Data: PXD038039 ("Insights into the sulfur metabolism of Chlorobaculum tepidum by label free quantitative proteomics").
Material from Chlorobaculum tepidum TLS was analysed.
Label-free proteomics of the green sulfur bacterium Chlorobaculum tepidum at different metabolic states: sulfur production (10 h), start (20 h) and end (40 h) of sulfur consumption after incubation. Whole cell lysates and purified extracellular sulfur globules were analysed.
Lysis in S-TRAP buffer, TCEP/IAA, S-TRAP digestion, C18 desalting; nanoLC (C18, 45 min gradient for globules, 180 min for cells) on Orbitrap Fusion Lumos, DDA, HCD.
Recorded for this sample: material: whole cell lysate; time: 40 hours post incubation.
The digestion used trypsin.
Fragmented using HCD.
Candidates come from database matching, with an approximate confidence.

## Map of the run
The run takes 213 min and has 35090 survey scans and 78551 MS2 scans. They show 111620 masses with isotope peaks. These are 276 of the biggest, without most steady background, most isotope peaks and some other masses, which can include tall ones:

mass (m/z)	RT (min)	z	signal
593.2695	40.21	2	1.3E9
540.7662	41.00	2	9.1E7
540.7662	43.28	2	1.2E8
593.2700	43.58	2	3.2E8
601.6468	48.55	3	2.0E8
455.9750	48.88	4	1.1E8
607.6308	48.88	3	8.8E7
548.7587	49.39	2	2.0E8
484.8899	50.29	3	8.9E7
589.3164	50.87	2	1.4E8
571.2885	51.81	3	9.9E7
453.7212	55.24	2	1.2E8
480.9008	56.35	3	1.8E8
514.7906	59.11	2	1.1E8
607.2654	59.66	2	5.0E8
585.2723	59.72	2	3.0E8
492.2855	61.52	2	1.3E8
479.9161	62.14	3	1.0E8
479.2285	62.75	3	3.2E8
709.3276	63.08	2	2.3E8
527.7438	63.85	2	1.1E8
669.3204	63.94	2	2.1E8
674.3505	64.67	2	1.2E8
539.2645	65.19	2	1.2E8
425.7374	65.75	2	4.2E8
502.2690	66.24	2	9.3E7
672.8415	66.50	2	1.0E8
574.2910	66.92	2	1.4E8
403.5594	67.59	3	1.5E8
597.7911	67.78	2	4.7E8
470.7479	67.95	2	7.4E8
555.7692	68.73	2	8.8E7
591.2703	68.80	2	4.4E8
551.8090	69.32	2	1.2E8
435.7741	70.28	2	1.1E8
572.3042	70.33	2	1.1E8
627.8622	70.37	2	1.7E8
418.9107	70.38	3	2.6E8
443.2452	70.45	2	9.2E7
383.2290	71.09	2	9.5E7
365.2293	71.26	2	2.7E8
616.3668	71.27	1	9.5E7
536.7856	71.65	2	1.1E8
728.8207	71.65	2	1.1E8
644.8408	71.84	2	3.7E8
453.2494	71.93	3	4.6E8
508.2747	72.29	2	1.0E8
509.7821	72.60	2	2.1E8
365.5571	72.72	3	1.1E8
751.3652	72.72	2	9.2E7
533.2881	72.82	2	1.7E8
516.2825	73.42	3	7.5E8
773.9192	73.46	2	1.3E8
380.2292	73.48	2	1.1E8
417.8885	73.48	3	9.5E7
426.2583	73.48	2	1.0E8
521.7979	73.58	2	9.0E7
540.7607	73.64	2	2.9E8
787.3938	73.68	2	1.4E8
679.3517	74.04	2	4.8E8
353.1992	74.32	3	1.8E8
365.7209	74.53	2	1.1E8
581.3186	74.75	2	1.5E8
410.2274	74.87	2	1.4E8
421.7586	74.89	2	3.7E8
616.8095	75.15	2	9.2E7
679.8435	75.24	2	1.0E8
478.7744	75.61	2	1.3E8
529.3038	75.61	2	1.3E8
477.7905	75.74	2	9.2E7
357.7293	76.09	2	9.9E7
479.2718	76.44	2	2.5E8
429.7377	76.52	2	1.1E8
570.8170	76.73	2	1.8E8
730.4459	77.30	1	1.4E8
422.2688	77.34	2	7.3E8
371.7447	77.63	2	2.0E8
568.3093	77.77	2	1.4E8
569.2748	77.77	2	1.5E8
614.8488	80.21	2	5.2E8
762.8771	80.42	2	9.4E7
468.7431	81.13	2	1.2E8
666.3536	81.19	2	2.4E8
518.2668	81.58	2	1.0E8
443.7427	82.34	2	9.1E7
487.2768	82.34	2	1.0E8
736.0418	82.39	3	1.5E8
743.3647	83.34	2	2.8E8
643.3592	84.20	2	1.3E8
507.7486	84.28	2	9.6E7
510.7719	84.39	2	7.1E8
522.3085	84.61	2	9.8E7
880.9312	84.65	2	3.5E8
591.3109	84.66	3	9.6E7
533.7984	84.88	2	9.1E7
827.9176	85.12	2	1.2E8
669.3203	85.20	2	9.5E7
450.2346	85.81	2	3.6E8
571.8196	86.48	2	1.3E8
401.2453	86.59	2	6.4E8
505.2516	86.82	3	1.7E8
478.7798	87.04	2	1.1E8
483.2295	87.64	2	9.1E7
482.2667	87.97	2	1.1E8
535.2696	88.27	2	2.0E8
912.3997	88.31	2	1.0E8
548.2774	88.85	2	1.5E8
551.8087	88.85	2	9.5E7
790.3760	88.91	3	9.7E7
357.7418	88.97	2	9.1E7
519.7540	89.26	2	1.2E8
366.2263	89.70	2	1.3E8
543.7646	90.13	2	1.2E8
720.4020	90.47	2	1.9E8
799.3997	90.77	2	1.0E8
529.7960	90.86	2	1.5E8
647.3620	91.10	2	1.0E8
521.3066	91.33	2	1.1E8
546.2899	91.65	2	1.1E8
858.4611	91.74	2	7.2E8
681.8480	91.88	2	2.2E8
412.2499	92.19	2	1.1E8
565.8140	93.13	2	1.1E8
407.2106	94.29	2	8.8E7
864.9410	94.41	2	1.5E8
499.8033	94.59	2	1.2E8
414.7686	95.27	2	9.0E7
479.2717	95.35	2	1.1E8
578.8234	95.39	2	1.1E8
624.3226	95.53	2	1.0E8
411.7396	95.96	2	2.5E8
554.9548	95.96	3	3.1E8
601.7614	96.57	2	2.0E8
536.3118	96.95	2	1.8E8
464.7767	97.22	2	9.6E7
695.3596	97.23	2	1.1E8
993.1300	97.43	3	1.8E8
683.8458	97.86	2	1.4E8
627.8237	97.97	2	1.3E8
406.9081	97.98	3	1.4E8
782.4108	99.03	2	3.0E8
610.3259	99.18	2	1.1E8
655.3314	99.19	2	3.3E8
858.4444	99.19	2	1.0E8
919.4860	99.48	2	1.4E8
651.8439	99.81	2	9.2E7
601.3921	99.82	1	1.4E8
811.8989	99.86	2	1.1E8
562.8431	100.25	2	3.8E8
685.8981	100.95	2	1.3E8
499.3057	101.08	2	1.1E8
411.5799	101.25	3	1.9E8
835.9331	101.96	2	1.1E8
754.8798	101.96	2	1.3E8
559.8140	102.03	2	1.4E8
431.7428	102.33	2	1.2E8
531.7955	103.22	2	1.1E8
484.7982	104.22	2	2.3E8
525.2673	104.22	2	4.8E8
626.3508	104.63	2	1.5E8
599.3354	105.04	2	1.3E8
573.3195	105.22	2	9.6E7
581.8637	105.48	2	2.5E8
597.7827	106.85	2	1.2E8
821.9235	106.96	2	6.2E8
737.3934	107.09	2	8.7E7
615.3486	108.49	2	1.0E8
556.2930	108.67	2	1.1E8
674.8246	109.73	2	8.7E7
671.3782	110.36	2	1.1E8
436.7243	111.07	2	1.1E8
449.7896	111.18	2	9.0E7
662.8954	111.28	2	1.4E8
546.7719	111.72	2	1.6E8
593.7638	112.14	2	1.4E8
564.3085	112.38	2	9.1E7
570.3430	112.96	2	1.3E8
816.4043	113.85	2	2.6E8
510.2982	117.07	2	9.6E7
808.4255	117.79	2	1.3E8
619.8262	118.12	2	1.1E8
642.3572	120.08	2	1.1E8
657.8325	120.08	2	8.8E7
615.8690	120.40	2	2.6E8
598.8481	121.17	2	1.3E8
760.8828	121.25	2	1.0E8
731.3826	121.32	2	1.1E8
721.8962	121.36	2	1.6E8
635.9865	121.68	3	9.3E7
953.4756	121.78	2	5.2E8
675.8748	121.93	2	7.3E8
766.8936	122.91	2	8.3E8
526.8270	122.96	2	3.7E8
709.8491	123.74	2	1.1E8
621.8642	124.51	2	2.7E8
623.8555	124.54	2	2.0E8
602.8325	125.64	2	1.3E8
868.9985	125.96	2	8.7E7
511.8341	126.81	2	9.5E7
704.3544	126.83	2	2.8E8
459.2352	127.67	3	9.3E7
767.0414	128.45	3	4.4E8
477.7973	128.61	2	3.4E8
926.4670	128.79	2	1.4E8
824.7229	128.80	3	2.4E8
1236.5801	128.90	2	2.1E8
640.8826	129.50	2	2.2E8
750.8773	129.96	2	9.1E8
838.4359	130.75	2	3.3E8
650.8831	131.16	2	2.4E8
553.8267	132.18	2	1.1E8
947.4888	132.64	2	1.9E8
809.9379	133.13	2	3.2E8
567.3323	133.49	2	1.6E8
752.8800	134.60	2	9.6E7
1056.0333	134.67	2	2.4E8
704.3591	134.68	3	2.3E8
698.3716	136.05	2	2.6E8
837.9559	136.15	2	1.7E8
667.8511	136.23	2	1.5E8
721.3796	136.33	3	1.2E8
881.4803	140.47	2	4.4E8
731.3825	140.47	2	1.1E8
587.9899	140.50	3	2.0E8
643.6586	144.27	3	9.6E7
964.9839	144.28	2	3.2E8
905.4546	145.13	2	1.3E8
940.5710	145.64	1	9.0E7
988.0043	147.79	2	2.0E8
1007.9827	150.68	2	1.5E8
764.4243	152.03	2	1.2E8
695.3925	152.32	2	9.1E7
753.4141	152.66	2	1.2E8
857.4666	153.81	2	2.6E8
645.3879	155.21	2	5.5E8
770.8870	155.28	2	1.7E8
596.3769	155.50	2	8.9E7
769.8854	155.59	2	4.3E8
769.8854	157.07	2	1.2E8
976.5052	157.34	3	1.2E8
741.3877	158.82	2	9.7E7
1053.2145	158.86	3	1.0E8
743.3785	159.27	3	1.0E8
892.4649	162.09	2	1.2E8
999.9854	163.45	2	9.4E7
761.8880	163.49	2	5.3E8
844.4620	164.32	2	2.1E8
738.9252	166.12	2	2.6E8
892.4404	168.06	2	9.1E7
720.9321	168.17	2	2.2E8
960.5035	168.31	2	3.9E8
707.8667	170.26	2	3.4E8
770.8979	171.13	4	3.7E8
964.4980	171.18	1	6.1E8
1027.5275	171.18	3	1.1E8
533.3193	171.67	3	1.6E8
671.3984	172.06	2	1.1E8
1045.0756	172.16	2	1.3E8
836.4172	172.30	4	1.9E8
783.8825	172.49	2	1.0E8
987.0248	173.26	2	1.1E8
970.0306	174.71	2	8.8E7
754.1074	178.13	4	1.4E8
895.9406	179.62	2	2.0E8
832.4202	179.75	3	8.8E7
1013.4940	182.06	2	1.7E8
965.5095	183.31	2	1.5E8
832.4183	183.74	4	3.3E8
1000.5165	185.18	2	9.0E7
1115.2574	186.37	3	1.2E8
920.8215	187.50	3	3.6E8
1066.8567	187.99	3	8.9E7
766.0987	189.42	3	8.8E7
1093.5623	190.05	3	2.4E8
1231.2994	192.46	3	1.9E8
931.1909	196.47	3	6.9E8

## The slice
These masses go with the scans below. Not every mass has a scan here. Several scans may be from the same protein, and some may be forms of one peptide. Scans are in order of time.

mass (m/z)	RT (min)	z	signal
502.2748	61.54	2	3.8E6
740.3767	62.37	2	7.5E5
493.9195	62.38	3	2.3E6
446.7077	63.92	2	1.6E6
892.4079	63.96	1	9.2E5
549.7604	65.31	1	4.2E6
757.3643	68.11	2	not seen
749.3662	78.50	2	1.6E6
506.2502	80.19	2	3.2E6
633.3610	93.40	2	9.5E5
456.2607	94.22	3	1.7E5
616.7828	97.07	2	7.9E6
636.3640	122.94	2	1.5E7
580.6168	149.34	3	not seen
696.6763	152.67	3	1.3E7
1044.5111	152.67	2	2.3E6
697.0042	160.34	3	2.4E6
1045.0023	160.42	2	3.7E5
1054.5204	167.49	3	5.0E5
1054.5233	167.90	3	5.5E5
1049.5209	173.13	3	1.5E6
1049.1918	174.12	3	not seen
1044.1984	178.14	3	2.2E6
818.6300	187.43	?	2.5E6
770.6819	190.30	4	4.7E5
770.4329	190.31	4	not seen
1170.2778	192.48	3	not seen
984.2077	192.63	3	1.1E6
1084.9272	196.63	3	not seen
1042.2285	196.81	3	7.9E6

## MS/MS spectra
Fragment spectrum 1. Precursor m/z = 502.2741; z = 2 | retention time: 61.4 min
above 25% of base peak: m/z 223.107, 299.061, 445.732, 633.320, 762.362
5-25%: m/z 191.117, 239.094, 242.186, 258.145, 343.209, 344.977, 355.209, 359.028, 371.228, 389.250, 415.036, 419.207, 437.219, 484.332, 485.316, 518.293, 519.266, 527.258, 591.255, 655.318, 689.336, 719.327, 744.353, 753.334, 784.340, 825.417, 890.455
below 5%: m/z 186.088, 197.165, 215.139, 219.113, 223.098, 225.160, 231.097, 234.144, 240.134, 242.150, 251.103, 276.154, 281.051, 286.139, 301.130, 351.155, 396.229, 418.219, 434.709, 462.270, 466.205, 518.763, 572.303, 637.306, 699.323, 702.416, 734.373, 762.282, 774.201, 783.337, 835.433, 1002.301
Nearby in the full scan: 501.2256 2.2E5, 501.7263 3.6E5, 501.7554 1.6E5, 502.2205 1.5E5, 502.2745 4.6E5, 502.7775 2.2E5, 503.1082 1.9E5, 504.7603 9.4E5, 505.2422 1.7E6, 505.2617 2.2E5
ID: LKEDETLR
Assignment confidence: 99%
Protein: Protein RecA (recA, O52393)
Peak labels: y3 = 389.250; y4 = 518.293; y5 = 633.320; y6 = 762.362; y7 = 890.455; y7^2 = 445.732; b2 = 242.186; b3 = 371.228; y6-18 = 744.353; y7-17^2 = 437.219; b2-17 = 225.160; b6-17 = 699.323; int TL = 215.139; int ET = 231.097; int KE-18 = 240.134; int KE = 258.145

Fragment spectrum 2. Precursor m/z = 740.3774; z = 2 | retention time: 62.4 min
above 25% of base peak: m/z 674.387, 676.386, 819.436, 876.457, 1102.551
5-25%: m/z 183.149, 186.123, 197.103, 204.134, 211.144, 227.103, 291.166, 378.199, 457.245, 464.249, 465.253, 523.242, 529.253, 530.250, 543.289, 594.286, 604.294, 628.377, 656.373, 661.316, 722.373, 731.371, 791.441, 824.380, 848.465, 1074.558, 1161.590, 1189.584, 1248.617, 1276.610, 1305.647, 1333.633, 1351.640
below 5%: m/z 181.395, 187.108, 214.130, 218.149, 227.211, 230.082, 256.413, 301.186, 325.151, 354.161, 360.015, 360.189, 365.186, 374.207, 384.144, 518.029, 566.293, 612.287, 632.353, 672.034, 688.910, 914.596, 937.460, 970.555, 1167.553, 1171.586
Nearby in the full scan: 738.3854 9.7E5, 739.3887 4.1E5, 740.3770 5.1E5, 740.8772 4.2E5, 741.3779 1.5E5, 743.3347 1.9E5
ID: GRVTEIYGPESSGK
Assignment confidence: 99%
Protein: Protein RecA (recA, O52393)
Peak labels: y2 = 204.134; y3 = 291.166; y4 = 378.199; y6 = 604.294; y7 = 661.316; y8 = 824.380; y9 = 937.460; y11 = 1167.553; b2 = 214.130; b5 = 543.289; b6 = 656.373; b7 = 819.436; b8 = 876.457; b10 = 1102.551; b11 = 1189.584; b12 = 1276.610; b13 = 1333.633; y2-18 = 186.123; y2-17 = 187.108; y4-18 = 360.189; y12-18 = 1248.617; b2-17 = 197.103; a6 = 628.377; a7 = 791.441; a8 = 848.465; a10 = 1074.558; a11 = 1161.590; a13 = 1305.647; precursor-18^2 = 731.371; int PE = 227.103

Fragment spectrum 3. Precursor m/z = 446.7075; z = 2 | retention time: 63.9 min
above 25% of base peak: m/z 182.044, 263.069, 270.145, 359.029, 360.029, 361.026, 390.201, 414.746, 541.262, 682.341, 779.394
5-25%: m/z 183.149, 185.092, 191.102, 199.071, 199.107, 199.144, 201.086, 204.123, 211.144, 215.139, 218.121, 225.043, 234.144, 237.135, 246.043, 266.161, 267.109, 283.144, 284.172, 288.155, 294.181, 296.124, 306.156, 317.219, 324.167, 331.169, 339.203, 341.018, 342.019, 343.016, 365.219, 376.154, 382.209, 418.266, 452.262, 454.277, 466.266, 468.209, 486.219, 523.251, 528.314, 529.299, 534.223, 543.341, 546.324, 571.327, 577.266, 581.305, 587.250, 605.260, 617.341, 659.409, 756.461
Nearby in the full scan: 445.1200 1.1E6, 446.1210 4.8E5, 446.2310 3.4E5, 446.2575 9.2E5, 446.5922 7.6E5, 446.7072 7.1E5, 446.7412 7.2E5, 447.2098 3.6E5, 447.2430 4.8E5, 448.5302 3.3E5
ID: DM[+15.9949]LTGAPTA
Assignment confidence: 90%
Protein: Protein RecA (recA, O52393)
Peak labels: y2 = 191.102; y3 = 288.155; b2 = 263.069; b3 = 376.154; b5 = 534.223; b6 = 605.260; y3-18 = 270.145; b2-64 = 199.071; b6-64 = 541.262; b6-18 = 587.250; a6 = 577.266
Probable second peptide in the scan: KSVHEPLQTGLK (3+, m/z 446.26): y3 = 317.219; y4 = 418.266; b4 = 452.262; y5 = 546.324; b5 = 581.305; y6 = 659.409; y7 = 756.461

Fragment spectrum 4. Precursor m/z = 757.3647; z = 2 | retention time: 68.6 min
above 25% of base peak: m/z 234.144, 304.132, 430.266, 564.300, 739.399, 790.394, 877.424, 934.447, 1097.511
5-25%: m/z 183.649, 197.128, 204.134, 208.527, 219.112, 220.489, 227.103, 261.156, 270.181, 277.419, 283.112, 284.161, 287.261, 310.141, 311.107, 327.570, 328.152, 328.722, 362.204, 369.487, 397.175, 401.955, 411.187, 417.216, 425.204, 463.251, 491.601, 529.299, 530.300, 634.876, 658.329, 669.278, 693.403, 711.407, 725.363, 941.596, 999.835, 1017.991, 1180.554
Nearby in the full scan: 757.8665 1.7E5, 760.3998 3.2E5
ID: IGVM[+15.9949]YGSPETTTGGK
Assignment confidence: 99%
Protein: Protein RecA (recA, O52393)
Peak labels: y2 = 204.134; y3 = 261.156; y4 = 362.204; y5 = 463.251; y6 = 564.300; y8 = 790.394; y9 = 877.424; y10 = 934.447; y11 = 1097.511; b3 = 270.181; b4 = 417.216; y12-64 = 1180.554; precursor-64^2 = 725.363; int PE = 227.103; int M[+15.9949]Y-28 = 283.112; int GVM[+15.9949] = 304.132; int PET-18 = 310.141; int M[+15.9949]Y = 311.107; int PET = 328.152

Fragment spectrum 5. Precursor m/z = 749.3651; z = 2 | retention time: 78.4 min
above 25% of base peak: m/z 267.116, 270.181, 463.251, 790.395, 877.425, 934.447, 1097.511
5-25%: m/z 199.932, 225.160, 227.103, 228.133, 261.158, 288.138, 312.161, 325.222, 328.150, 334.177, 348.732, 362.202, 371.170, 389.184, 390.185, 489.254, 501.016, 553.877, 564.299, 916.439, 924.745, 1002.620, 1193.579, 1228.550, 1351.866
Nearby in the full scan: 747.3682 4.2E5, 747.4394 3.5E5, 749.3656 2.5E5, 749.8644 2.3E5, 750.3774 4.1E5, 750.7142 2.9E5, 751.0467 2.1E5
Relative to scan 4, this peptide measures about 16.00 Da lighter. Shared peaks include scan 4's b3, y3, y4, y5, y6, y8, y9 and y11.
ID: IGVMYGSPETTTGGK
Assignment confidence: 99%
Protein: Protein RecA (recA, O52393)
Peak labels: y3 = 261.158; y4 = 362.202; y5 = 463.251; y6 = 564.299; y8 = 790.395; y9 = 877.425; y11 = 1097.511; y12 = 1228.550; b3 = 270.181; int PE = 227.103; int GVM = 288.138; int PET = 328.150

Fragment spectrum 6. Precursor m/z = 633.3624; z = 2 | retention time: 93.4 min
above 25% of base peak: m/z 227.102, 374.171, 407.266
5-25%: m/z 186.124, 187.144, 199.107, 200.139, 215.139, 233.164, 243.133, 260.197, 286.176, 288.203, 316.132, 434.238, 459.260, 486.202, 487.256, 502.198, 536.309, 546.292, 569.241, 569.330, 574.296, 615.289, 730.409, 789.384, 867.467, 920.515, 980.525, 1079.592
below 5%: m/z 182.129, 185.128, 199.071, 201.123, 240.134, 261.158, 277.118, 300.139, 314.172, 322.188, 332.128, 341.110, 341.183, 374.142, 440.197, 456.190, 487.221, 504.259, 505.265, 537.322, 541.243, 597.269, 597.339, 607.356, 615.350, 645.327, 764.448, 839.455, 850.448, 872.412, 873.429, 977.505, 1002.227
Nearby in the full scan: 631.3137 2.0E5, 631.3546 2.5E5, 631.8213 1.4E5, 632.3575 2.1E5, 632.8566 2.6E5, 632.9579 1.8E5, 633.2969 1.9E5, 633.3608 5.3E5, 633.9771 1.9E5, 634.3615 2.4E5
ID: TLALHAIAEAQK
Assignment confidence: 75%
Protein: Protein RecA (recA, O52393), if the peptide is right
Peak labels: y5 = 546.292; y7 = 730.409; y8 = 867.467; y8^2 = 434.238; b2 = 215.139; b3 = 286.176; b6 = 607.356; b9 = 920.515; y8-17 = 850.448; a2 = 187.144

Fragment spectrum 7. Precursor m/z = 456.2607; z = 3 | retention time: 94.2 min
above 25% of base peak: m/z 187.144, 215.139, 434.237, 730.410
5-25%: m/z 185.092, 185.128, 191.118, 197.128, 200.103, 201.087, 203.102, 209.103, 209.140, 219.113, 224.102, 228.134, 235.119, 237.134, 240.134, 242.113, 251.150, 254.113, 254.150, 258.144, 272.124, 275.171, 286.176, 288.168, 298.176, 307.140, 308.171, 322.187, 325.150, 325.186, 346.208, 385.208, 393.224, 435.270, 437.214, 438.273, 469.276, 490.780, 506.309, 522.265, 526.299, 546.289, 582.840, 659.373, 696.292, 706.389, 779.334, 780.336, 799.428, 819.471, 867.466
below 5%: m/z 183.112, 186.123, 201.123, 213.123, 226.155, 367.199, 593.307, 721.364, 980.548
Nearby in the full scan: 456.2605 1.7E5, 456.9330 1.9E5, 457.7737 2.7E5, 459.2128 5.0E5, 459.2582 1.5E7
ID: TTLALHAIAEAQK
Assignment confidence: 99%
Protein: Protein RecA (recA, O52393)
Peak labels: y2 = 275.171; y3 = 346.208; y5 = 546.289; y6 = 659.373; y7 = 730.410; y8 = 867.466; y8^2 = 434.237; y9 = 980.548; y9^2 = 490.780; y10^2 = 526.299; y11^2 = 582.840; b2 = 203.102; y2-17 = 258.144; b2-18 = 185.092; b3-18 = 298.176; int AEA-18 = 254.113; int AEA = 272.124; int TLA = 286.176; int ALH = 322.187; int AIAE = 385.208; int ALHA = 393.224; int LALH = 435.270

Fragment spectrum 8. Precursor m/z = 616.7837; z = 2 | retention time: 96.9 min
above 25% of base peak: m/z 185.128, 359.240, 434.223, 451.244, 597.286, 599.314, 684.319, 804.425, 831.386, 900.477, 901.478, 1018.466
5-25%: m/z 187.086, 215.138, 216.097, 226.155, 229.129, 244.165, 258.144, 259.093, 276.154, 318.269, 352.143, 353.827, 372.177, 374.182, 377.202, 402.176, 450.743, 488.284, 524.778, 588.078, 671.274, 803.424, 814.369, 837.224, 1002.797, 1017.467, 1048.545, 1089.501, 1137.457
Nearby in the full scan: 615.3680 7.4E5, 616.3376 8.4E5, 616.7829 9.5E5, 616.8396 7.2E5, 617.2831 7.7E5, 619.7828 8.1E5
ID: SGAWFSYGTEK
Assignment confidence: 99%
Protein: Protein RecA (recA, O52393)
Peak labels: y2 = 276.154; y3 = 377.202; y4 = 434.223; y5 = 597.286; y6 = 684.319; y7 = 831.386; y8 = 1017.467; b3 = 216.097; b4 = 402.176; y2-18 = 258.144; a4 = 374.182; y8 13C = 1018.466

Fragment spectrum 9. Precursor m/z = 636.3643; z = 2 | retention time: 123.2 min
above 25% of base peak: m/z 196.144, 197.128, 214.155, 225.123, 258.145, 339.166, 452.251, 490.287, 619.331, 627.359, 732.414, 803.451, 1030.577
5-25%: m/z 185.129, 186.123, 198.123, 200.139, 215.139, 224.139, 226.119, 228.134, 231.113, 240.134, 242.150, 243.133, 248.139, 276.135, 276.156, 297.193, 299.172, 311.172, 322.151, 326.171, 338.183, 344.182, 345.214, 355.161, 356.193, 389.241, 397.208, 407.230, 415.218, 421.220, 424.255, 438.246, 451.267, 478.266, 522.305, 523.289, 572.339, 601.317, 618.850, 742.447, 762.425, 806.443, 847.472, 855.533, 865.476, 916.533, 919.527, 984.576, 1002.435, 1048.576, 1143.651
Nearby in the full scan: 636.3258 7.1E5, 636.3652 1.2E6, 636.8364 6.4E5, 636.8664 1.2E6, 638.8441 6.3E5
ID: QLNLAIETLEK
Assignment confidence: 99%
Protein: Protein RecA (recA, O52393)
Peak labels: y2 = 276.156; y3 = 389.241; y4 = 490.287; y5 = 619.331; y6 = 732.414; y7 = 803.451; y8 = 916.533; y9 = 1030.577; y10^2 = 572.339; b2 = 242.150; b3 = 356.193; y2-18 = 258.145; y5-18 = 601.317; b2-18 = 224.139; b2-17 = 225.123; b3-18 = 338.183; b3-17 = 339.166; b4-18 = 451.267; b4-17 = 452.251; b5-18 = 522.305; b5-17 = 523.289; b8-18 = 865.476; a2 = 214.155; precursor-18^2 = 627.359; int LA = 185.129; int TL-18 = 197.128; int LN-28 = 200.139; int TL = 215.139; int LN = 228.134; int IE = 243.133; int NLA = 299.172; int IET-18 = 326.171; int IET = 344.182; int AIET = 415.218

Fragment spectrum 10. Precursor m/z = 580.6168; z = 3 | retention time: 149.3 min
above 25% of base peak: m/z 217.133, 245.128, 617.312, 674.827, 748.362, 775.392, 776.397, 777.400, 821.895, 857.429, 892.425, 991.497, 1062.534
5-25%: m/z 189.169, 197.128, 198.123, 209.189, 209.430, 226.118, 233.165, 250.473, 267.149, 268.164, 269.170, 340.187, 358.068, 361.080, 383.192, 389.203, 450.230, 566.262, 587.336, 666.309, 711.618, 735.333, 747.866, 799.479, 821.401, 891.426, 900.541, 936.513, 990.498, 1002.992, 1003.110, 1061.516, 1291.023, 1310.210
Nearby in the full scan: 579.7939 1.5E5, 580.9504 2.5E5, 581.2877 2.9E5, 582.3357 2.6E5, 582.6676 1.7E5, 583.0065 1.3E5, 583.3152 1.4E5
ID: unidentified

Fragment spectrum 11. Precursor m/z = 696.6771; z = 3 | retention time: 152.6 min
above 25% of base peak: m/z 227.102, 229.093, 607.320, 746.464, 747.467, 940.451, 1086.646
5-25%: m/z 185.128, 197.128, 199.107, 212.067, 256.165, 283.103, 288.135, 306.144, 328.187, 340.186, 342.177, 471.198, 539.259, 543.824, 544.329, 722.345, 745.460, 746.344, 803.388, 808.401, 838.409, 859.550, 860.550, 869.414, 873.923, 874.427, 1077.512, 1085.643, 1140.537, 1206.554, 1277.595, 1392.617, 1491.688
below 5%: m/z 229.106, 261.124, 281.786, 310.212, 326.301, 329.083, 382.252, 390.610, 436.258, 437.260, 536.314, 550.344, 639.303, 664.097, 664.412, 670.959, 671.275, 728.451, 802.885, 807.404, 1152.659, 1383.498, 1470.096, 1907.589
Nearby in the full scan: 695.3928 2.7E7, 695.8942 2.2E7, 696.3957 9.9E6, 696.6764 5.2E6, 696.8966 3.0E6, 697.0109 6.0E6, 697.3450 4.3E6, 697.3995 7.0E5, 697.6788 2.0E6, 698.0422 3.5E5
ID: NGGIAALVDAEHAFDPTYAR
Assignment confidence: 99%
Protein: Protein RecA (recA, O52393)
Peak labels: y5 = 607.320; y6 = 722.345; y7 = 869.414; y8 = 940.451; y9 = 1077.512; y9^2 = 539.259; y10 = 1206.554; y11 = 1277.595; y11^2 = 639.303; y12 = 1392.617; y13 = 1491.688; y13^2 = 746.344; y14^2 = 802.885; y15^2 = 838.409; y16^2 = 873.923; b3 = 229.093; b4 = 342.177; b3-17 = 212.067; int IA = 185.128; int PT = 199.107; int IAA = 256.165; int LVD = 328.187; int HAFD = 471.198; y14^2 13C = 803.388; y16^2 13C = 874.427

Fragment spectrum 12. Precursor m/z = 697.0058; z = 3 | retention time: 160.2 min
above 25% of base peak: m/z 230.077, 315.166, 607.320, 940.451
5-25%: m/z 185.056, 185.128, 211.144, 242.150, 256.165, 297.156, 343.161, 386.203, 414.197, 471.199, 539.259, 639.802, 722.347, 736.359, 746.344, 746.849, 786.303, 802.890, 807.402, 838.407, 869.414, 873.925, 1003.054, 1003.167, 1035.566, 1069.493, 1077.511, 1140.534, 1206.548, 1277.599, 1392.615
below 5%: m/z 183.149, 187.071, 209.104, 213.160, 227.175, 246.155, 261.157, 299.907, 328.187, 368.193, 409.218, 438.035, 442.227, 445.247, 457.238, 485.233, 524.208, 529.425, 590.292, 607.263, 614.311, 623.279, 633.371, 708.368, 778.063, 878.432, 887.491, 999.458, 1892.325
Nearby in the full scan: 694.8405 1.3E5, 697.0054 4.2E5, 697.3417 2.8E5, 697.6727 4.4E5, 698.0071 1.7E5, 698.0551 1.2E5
Compared with scan 11, the neutral mass is about 0.99 Da heavier. The peaks in common include scan 11's y9^2, y10, y11, y12, y13^2, y14^2, y15^2 and y16^2. Shifted by that mass: that scan's b3 to 230.077, b4 to 343.161.
ID: N[+0.9840]GGIAALVDAEHAFDPTYAR
Assignment confidence: 95%
Protein: Protein RecA (recA, O52393)
Peak labels: y2 = 246.155; y3 = 409.218; y5 = 607.320; y6 = 722.347; y7 = 869.414; y8 = 940.451; y9 = 1077.511; y9^2 = 539.259; y10 = 1206.548; y11 = 1277.599; y12 = 1392.615; y13^2 = 746.344; y14^2 = 802.890; y15^2 = 838.407; y16^2 = 873.925; b3 = 230.077; b4 = 343.161; b5 = 414.197; b6 = 485.233; y5-17 = 590.292; a4 = 315.166; a5 = 386.203; a6 = 457.238; int IA = 185.128; int DA = 187.071; int HA = 209.104; int LV = 213.160; int GIA = 242.150; int IAA = 256.165; int LVD = 328.187; int HAFD = 471.199; y13^2 13C = 746.849

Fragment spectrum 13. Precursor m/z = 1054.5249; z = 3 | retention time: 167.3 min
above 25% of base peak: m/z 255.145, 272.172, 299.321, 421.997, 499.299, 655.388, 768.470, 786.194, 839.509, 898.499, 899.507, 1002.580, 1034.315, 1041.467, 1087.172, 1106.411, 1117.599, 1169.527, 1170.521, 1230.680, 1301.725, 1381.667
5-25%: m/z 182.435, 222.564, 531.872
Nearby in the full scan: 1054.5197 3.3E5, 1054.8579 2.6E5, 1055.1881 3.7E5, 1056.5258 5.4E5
ID: LGDDSAVM[+15.9949]HVQVISTGSM[+15.9949]ALDYALGVGGLPR
Assignment confidence: 90%
Protein: Protein RecA (recA, O52393)
Peak labels: y2 = 272.172; y5 = 499.299; y7 = 655.388; y8 = 768.470; y9 = 839.509; y10 = 1002.580; y11 = 1117.599; y12 = 1230.680; y13 = 1301.725; b10 = 1041.467; b11 = 1169.527; b13 = 1381.667; y2-17 = 255.145; b11 13C = 1170.521

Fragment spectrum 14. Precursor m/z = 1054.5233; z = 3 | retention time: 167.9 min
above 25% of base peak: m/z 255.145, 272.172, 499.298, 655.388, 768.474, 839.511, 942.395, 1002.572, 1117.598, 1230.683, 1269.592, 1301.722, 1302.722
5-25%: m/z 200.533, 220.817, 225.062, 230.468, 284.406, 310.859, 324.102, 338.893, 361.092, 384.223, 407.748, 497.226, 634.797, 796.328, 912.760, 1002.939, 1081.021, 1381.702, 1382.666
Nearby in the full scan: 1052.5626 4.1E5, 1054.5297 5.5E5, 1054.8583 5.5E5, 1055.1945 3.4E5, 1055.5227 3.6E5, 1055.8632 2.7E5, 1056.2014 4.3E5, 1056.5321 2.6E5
Same precursor as scan 13. Recurring here: scan 13's y5, y7, y8, y9, y10, y11, y12 and y13.
ID: LGDDSAVM[+15.9949]HVQVISTGSM[+15.9949]ALDYALGVGGLPR
Assignment confidence: 90%
Protein: Protein RecA (recA, O52393)
Peak labels: y2 = 272.172; y5 = 499.298; y7 = 655.388; y8 = 768.474; y9 = 839.511; y10 = 1002.572; y11 = 1117.598; y12 = 1230.683; y13 = 1301.722; b9 = 942.395; b12^2 = 634.797; y2-17 = 255.145; y13 13C = 1302.722

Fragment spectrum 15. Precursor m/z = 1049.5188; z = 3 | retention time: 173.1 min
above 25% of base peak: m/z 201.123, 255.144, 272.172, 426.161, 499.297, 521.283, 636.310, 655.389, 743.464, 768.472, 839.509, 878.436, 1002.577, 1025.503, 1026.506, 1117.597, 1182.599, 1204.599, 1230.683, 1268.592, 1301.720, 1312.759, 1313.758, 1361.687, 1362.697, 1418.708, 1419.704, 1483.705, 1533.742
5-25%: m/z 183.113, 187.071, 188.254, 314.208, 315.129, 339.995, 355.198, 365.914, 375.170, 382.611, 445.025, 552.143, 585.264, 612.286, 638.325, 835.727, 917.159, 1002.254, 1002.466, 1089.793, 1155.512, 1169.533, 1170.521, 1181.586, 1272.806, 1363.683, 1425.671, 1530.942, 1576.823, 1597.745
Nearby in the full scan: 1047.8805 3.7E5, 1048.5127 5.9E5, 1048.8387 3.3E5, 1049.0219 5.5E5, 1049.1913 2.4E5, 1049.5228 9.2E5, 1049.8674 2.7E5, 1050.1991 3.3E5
ID: LGDDSAVM[+15.9949]HVQVISTGSMALDYALGVGGLPR via the M+1 peak
Assignment confidence: 85%
Protein: Protein RecA (recA, O52393)
Peak labels: y2 = 272.172; y5 = 499.297; y7 = 655.389; y8 = 768.472; y9 = 839.509; y10 = 1002.577; y11 = 1117.597; y12 = 1230.683; y13 = 1301.720; y16 = 1576.823; b11 = 1169.533; b11^2 = 585.264; b12 = 1268.592; y2-17 = 255.144; b12-64 = 1204.599; b13-18 = 1363.683

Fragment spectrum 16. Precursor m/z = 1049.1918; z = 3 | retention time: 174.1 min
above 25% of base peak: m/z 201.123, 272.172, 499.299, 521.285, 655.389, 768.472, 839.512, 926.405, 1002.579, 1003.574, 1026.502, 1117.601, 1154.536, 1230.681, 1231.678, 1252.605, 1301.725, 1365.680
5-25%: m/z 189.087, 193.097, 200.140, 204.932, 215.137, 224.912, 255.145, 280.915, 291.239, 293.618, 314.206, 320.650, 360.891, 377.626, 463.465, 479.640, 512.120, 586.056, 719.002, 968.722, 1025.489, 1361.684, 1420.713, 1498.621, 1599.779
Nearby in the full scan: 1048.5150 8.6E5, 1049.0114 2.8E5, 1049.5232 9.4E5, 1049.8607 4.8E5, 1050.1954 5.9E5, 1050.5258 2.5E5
Against scan 14, the neutral mass is about 15.99 Da lighter. The peaks in common include that scan's y5, y7, y8, y9, y10, y11, y12 and y13. Shifted by that mass: that scan's b9 to 926.405.
ID: LGDDSAVMHVQVISTGSM[+15.9949]ALDYALGVGGLPR
Assignment confidence: 90%
Protein: Protein RecA (recA, O52393)
Peak labels: y2 = 272.172; y5 = 499.299; y7 = 655.389; y8 = 768.472; y9 = 839.512; y10 = 1002.579; y11 = 1117.601; y12 = 1230.681; y13 = 1301.725; b9 = 926.405; b12 = 1252.605; b13 = 1365.680; y2-17 = 255.145; int ST = 189.087; int IS = 201.123; y10 13C = 1003.574; y12 13C = 1231.678

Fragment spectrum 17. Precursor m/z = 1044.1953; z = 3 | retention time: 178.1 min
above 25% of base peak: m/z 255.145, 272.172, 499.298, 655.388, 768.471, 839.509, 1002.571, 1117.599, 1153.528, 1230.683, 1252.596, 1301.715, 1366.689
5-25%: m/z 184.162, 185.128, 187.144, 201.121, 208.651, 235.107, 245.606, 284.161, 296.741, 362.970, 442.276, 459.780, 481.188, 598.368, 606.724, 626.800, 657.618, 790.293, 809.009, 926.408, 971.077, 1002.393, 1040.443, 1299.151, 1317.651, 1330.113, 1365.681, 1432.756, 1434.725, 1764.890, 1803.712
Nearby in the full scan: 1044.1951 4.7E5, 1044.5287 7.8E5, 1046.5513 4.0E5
ID: LGDDSAVMHVQVISTGSMALDYALGVGGLPR via the M+1 peak
Assignment confidence: 99%
Protein: Protein RecA (recA, O52393)
Peak labels: y2 = 272.172; y4 = 442.276; y5 = 499.298; y6 = 598.368; y7 = 655.388; y8 = 768.471; y9 = 839.509; y10 = 1002.571; y11 = 1117.599; y12 = 1230.683; y13 = 1301.715; y14 = 1432.756; y18 = 1764.890; b9 = 926.408; b11 = 1153.528; b12 = 1252.596; b12^2 = 626.800; b13 = 1365.681; y2-17 = 255.145; int AL = 185.128; int IS = 201.121; int YA = 235.107; b13 13C = 1366.689

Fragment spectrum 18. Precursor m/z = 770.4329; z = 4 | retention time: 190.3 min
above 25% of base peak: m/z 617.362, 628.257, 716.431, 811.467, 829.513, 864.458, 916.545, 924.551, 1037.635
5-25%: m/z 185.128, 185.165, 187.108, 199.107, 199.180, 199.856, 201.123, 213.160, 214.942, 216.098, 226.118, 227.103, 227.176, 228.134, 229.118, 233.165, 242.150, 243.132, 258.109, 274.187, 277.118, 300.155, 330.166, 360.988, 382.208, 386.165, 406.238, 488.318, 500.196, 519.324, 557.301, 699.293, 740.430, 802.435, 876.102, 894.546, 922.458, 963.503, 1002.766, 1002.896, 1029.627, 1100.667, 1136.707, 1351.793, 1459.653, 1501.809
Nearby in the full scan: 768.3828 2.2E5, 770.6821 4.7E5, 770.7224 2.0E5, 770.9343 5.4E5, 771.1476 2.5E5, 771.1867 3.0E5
ID: KLGVDINALLVSQPESGEQALSIVETLVR
Assignment confidence: 99%
Protein: Protein RecA (recA, O52393)
Peak labels: y2 = 274.187; y4 = 488.318; y5 = 617.362; y6 = 716.431; y7 = 829.513; y8 = 916.545; y9 = 1029.627; y10 = 1100.667; y14 = 1501.809; y16^2 = 864.458; b7 = 740.430; b8 = 811.467; b8^2 = 406.238; b9 = 924.551; b10 = 1037.635; b10^2 = 519.324; b11 = 1136.707; b13 = 1351.793; y18-17^2 = 963.503; int AL = 185.128; int LV-28 = 185.165; int VS = 187.108; int PE-28 = 199.107; int LL-28 = 199.180; int LS = 201.123; int LV = 213.160; int SQ = 216.098; int QP = 226.118; int PE = 227.103; int LL = 227.176; int IN = 228.134; int DI = 229.118; int EQ = 258.109; int VET = 330.166; int GEQA = 386.165; int PESGE = 500.196; int PESGEQ = 628.257

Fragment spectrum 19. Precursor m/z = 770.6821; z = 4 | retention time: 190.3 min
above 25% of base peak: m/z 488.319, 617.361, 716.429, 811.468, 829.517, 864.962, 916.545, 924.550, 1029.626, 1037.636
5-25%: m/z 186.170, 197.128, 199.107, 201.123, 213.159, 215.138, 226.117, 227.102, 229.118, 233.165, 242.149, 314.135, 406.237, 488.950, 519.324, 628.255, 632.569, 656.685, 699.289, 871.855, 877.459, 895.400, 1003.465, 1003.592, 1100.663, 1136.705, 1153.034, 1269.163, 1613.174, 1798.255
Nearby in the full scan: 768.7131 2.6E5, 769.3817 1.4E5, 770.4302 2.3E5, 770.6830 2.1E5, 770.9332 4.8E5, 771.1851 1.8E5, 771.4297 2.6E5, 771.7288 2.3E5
ID: KLGVDINALLVSQPESGEQALSIVETLVR via the M+1 peak
Assignment confidence: 90%
Protein: Protein RecA (recA, O52393)
Peak labels: y4 = 488.319; y5 = 617.361; y6 = 716.429; y7 = 829.517; y8 = 916.545; y9 = 1029.626; y10 = 1100.663; b8 = 811.468; b8^2 = 406.237; b9 = 924.550; b10 = 1037.636; b10^2 = 519.324; b11 = 1136.705; int TL-18 = 197.128; int PE-28 = 199.107; int LS = 201.123; int LV = 213.159; int TL = 215.138; int QP = 226.117; int PE = 227.102; int DI = 229.118; int PES = 314.135; int PESGEQ = 628.255

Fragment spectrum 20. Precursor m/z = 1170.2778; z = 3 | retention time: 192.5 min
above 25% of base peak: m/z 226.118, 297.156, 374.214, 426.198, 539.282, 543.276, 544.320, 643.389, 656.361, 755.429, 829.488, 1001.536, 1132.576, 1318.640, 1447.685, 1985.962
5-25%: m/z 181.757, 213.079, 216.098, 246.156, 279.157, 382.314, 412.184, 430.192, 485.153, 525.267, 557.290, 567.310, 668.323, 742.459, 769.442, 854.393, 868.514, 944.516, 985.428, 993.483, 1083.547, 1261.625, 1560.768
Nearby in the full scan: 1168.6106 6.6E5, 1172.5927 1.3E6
ID: SGAVDIIVIDSVAALVPQAELEGEMGDSVVGLQAR
Assignment confidence: 99%
Protein: Protein RecA (recA, O52393)
Peak labels: y2 = 246.156; y3 = 374.214; y5 = 544.320; y6 = 643.389; y7 = 742.459; y8 = 829.488; y9 = 944.516; y10 = 1001.536; y11 = 1132.576; y12 = 1261.625; y13 = 1318.640; y14 = 1447.685; y15 = 1560.768; y19 = 1985.962; y19^2 = 993.483; b3 = 216.098; b5 = 430.192; b6 = 543.276; b7 = 656.361; b8 = 755.429; b9 = 868.514; b4-18 = 297.156; b5-18 = 412.184; b6-18 = 525.267; int PQ = 226.118; int PQAE = 426.198; int PQAEL = 539.282; int PQAELE = 668.323

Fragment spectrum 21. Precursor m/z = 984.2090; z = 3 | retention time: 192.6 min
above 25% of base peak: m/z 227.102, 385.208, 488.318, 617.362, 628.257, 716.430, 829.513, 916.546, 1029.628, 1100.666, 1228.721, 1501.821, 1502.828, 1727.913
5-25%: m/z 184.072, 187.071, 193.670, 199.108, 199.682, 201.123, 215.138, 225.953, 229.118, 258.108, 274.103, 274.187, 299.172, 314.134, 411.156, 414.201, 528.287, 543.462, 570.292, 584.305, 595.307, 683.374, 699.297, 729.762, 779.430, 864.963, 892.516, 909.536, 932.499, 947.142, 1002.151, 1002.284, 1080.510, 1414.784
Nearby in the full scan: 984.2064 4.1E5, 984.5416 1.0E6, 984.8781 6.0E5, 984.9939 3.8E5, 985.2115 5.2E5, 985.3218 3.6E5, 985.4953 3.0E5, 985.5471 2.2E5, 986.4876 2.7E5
Relative to scan 18, this peptide measures about 128.10 Da lighter. Recurring here: that scan's y4, y5, y6, y7, y8, y9, y10 and y14. Shifted by that mass: scan 18's b8 to 683.374 (b7 here), b10 to 909.536 (b9 here).
ID: LGVDINALLVSQPESGEQALSIVETLVR
Assignment confidence: 99%
Protein: Protein RecA (recA, O52393)
Peak labels: y2 = 274.187; y4 = 488.318; y5 = 617.362; y6 = 716.430; y7 = 829.513; y8 = 916.546; y9 = 1029.628; y10 = 1100.666; y11 = 1228.721; y13 = 1414.784; y14 = 1501.821; y16 = 1727.913; b4 = 385.208; b7 = 683.374; b9 = 909.536; b6-17 = 595.307; b8-17 = 779.430; b9-17 = 892.516; int GE = 187.071; int PE-28 = 199.108; int LS = 201.123; int TL = 215.138; int PE = 227.102; int DI = 229.118; int EQ = 258.108; int ESG = 274.103; int INA = 299.172; int PES = 314.134; int DINA = 414.201; int PESGEQ = 628.257; y14 13C = 1502.828

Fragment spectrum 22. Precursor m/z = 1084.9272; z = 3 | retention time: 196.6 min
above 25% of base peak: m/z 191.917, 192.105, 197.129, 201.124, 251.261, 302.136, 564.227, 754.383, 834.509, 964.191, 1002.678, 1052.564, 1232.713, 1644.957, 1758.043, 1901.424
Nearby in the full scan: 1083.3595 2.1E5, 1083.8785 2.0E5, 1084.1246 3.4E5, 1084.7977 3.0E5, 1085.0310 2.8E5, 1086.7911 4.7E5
ID: TAEFDILYGEGISVLGELIDLAVEFGIIKK
Assignment confidence: 60%
Protein: Protein RecA (recA, O52393), if the peptide is right
Peak labels: y7 = 834.509; y11 = 1232.713; y15 = 1644.957; y16 = 1758.043; b3 = 302.136; b5 = 564.227; int IS = 201.124

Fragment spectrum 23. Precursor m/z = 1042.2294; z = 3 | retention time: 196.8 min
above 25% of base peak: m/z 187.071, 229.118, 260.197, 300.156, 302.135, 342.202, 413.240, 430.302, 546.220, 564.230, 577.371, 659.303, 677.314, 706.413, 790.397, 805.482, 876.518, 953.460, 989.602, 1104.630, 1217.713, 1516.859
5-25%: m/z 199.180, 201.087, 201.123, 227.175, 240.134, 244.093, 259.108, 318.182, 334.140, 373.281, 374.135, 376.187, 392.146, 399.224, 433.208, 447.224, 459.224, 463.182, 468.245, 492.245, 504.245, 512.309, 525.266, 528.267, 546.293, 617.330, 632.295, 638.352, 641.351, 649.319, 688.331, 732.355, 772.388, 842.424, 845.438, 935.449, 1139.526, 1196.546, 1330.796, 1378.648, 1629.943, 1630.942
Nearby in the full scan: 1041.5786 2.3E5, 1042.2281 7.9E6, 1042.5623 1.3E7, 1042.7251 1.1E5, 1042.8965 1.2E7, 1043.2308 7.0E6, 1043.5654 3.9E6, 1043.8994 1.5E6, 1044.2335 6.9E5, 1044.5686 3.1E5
ID: TAEFDILYGEGISVLGELIDLAVEFGIIK
Assignment confidence: 99%
Protein: Protein RecA (recA, O52393)
Peak labels: y2 = 260.197; y3 = 373.281; y4 = 430.302; y5 = 577.371; y6 = 706.413; y7 = 805.482; y8 = 876.518; y9 = 989.602; y10 = 1104.630; y11 = 1217.713; y12 = 1330.796; y14 = 1516.859; y15 = 1629.943; b3 = 302.135; b5 = 564.230; b6 = 677.314; b7 = 790.397; b8 = 953.460; b10 = 1139.526; b11 = 1196.546; b5-18 = 546.220; b6-18 = 659.303; b7-18 = 772.388; b8-18 = 935.449; b13-18 = 1378.648; a6 = 649.319; int GE = 187.071; int IL-28 = 199.180; int AE = 201.087; int IS = 201.123; int IL = 227.175; int DI = 229.118; int GEG = 244.093; int EGI = 300.156; int FGI = 318.182; int EFG = 334.140; int DIL = 342.202; int EFD-18 = 374.135; int FDI = 376.187; int EFD = 392.146; int VLGE = 399.224; int LGEL = 413.240; int VEFG = 433.208; int AVEF = 447.224; int AEFD = 463.182; y15 13C = 1630.942

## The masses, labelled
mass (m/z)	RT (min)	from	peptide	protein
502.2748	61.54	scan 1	LKEDETLR	recA
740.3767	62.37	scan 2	GRVTEIYGPESSGK	recA
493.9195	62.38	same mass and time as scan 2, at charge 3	GRVTEIYGPESSGK	recA
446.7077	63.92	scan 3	DM[+15.9949]LTGAPTA	recA
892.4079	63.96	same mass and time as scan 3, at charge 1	DM[+15.9949]LTGAPTA	recA
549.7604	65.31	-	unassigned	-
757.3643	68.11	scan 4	IGVM[+15.9949]YGSPETTTGGK	recA
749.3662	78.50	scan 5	IGVMYGSPETTTGGK	recA
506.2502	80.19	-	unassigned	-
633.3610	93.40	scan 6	TLALHAIAEAQK (uncertain)	recA, if the peptide is right
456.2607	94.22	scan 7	TTLALHAIAEAQK	recA
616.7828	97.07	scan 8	SGAWFSYGTEK	recA
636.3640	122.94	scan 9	QLNLAIETLEK	recA
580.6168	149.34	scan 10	unassigned	-
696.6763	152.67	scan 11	NGGIAALVDAEHAFDPTYAR	recA
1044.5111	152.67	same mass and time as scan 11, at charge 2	NGGIAALVDAEHAFDPTYAR	recA
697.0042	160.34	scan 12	N[+0.9840]GGIAALVDAEHAFDPTYAR	recA
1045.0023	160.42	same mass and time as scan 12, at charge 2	N[+0.9840]GGIAALVDAEHAFDPTYAR	recA
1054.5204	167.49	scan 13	LGDDSAVM[+15.9949]HVQVISTGSM[+15.9949]ALDYALGVGGLPR	recA
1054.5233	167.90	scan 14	LGDDSAVM[+15.9949]HVQVISTGSM[+15.9949]ALDYALGVGGLPR	recA
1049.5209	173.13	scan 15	LGDDSAVM[+15.9949]HVQVISTGSMALDYALGVGGLPR via the M+1 peak	recA
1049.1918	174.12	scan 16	LGDDSAVMHVQVISTGSM[+15.9949]ALDYALGVGGLPR	recA
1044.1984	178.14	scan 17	LGDDSAVMHVQVISTGSMALDYALGVGGLPR via the M+1 peak	recA
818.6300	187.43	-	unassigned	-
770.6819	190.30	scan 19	KLGVDINALLVSQPESGEQALSIVETLVR via the M+1 peak	recA
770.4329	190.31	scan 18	KLGVDINALLVSQPESGEQALSIVETLVR	recA
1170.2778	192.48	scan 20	SGAVDIIVIDSVAALVPQAELEGEMGDSVVGLQAR	recA
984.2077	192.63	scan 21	LGVDINALLVSQPESGEQALSIVETLVR	recA
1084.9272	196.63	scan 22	TAEFDILYGEGISVLGELIDLAVEFGIIKK (uncertain)	recA, if the peptide is right
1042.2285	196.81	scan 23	TAEFDILYGEGISVLGELIDLAVEFGIIK	recA

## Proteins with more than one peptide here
- Scans 1, 2, 3, 4, 5, 7, 8, 9, 11, 12, 13, 14, 15, 16, 17, 18, 19, 20, 21 and 23: 13 peptides of Protein RecA (recA, O52393). These scans cover residues 21-31, 41-182, 212-226, 270-298, 300-310, 322-329 and 338-346 of its 346 residues. Scans 6 and 22 may belong here too.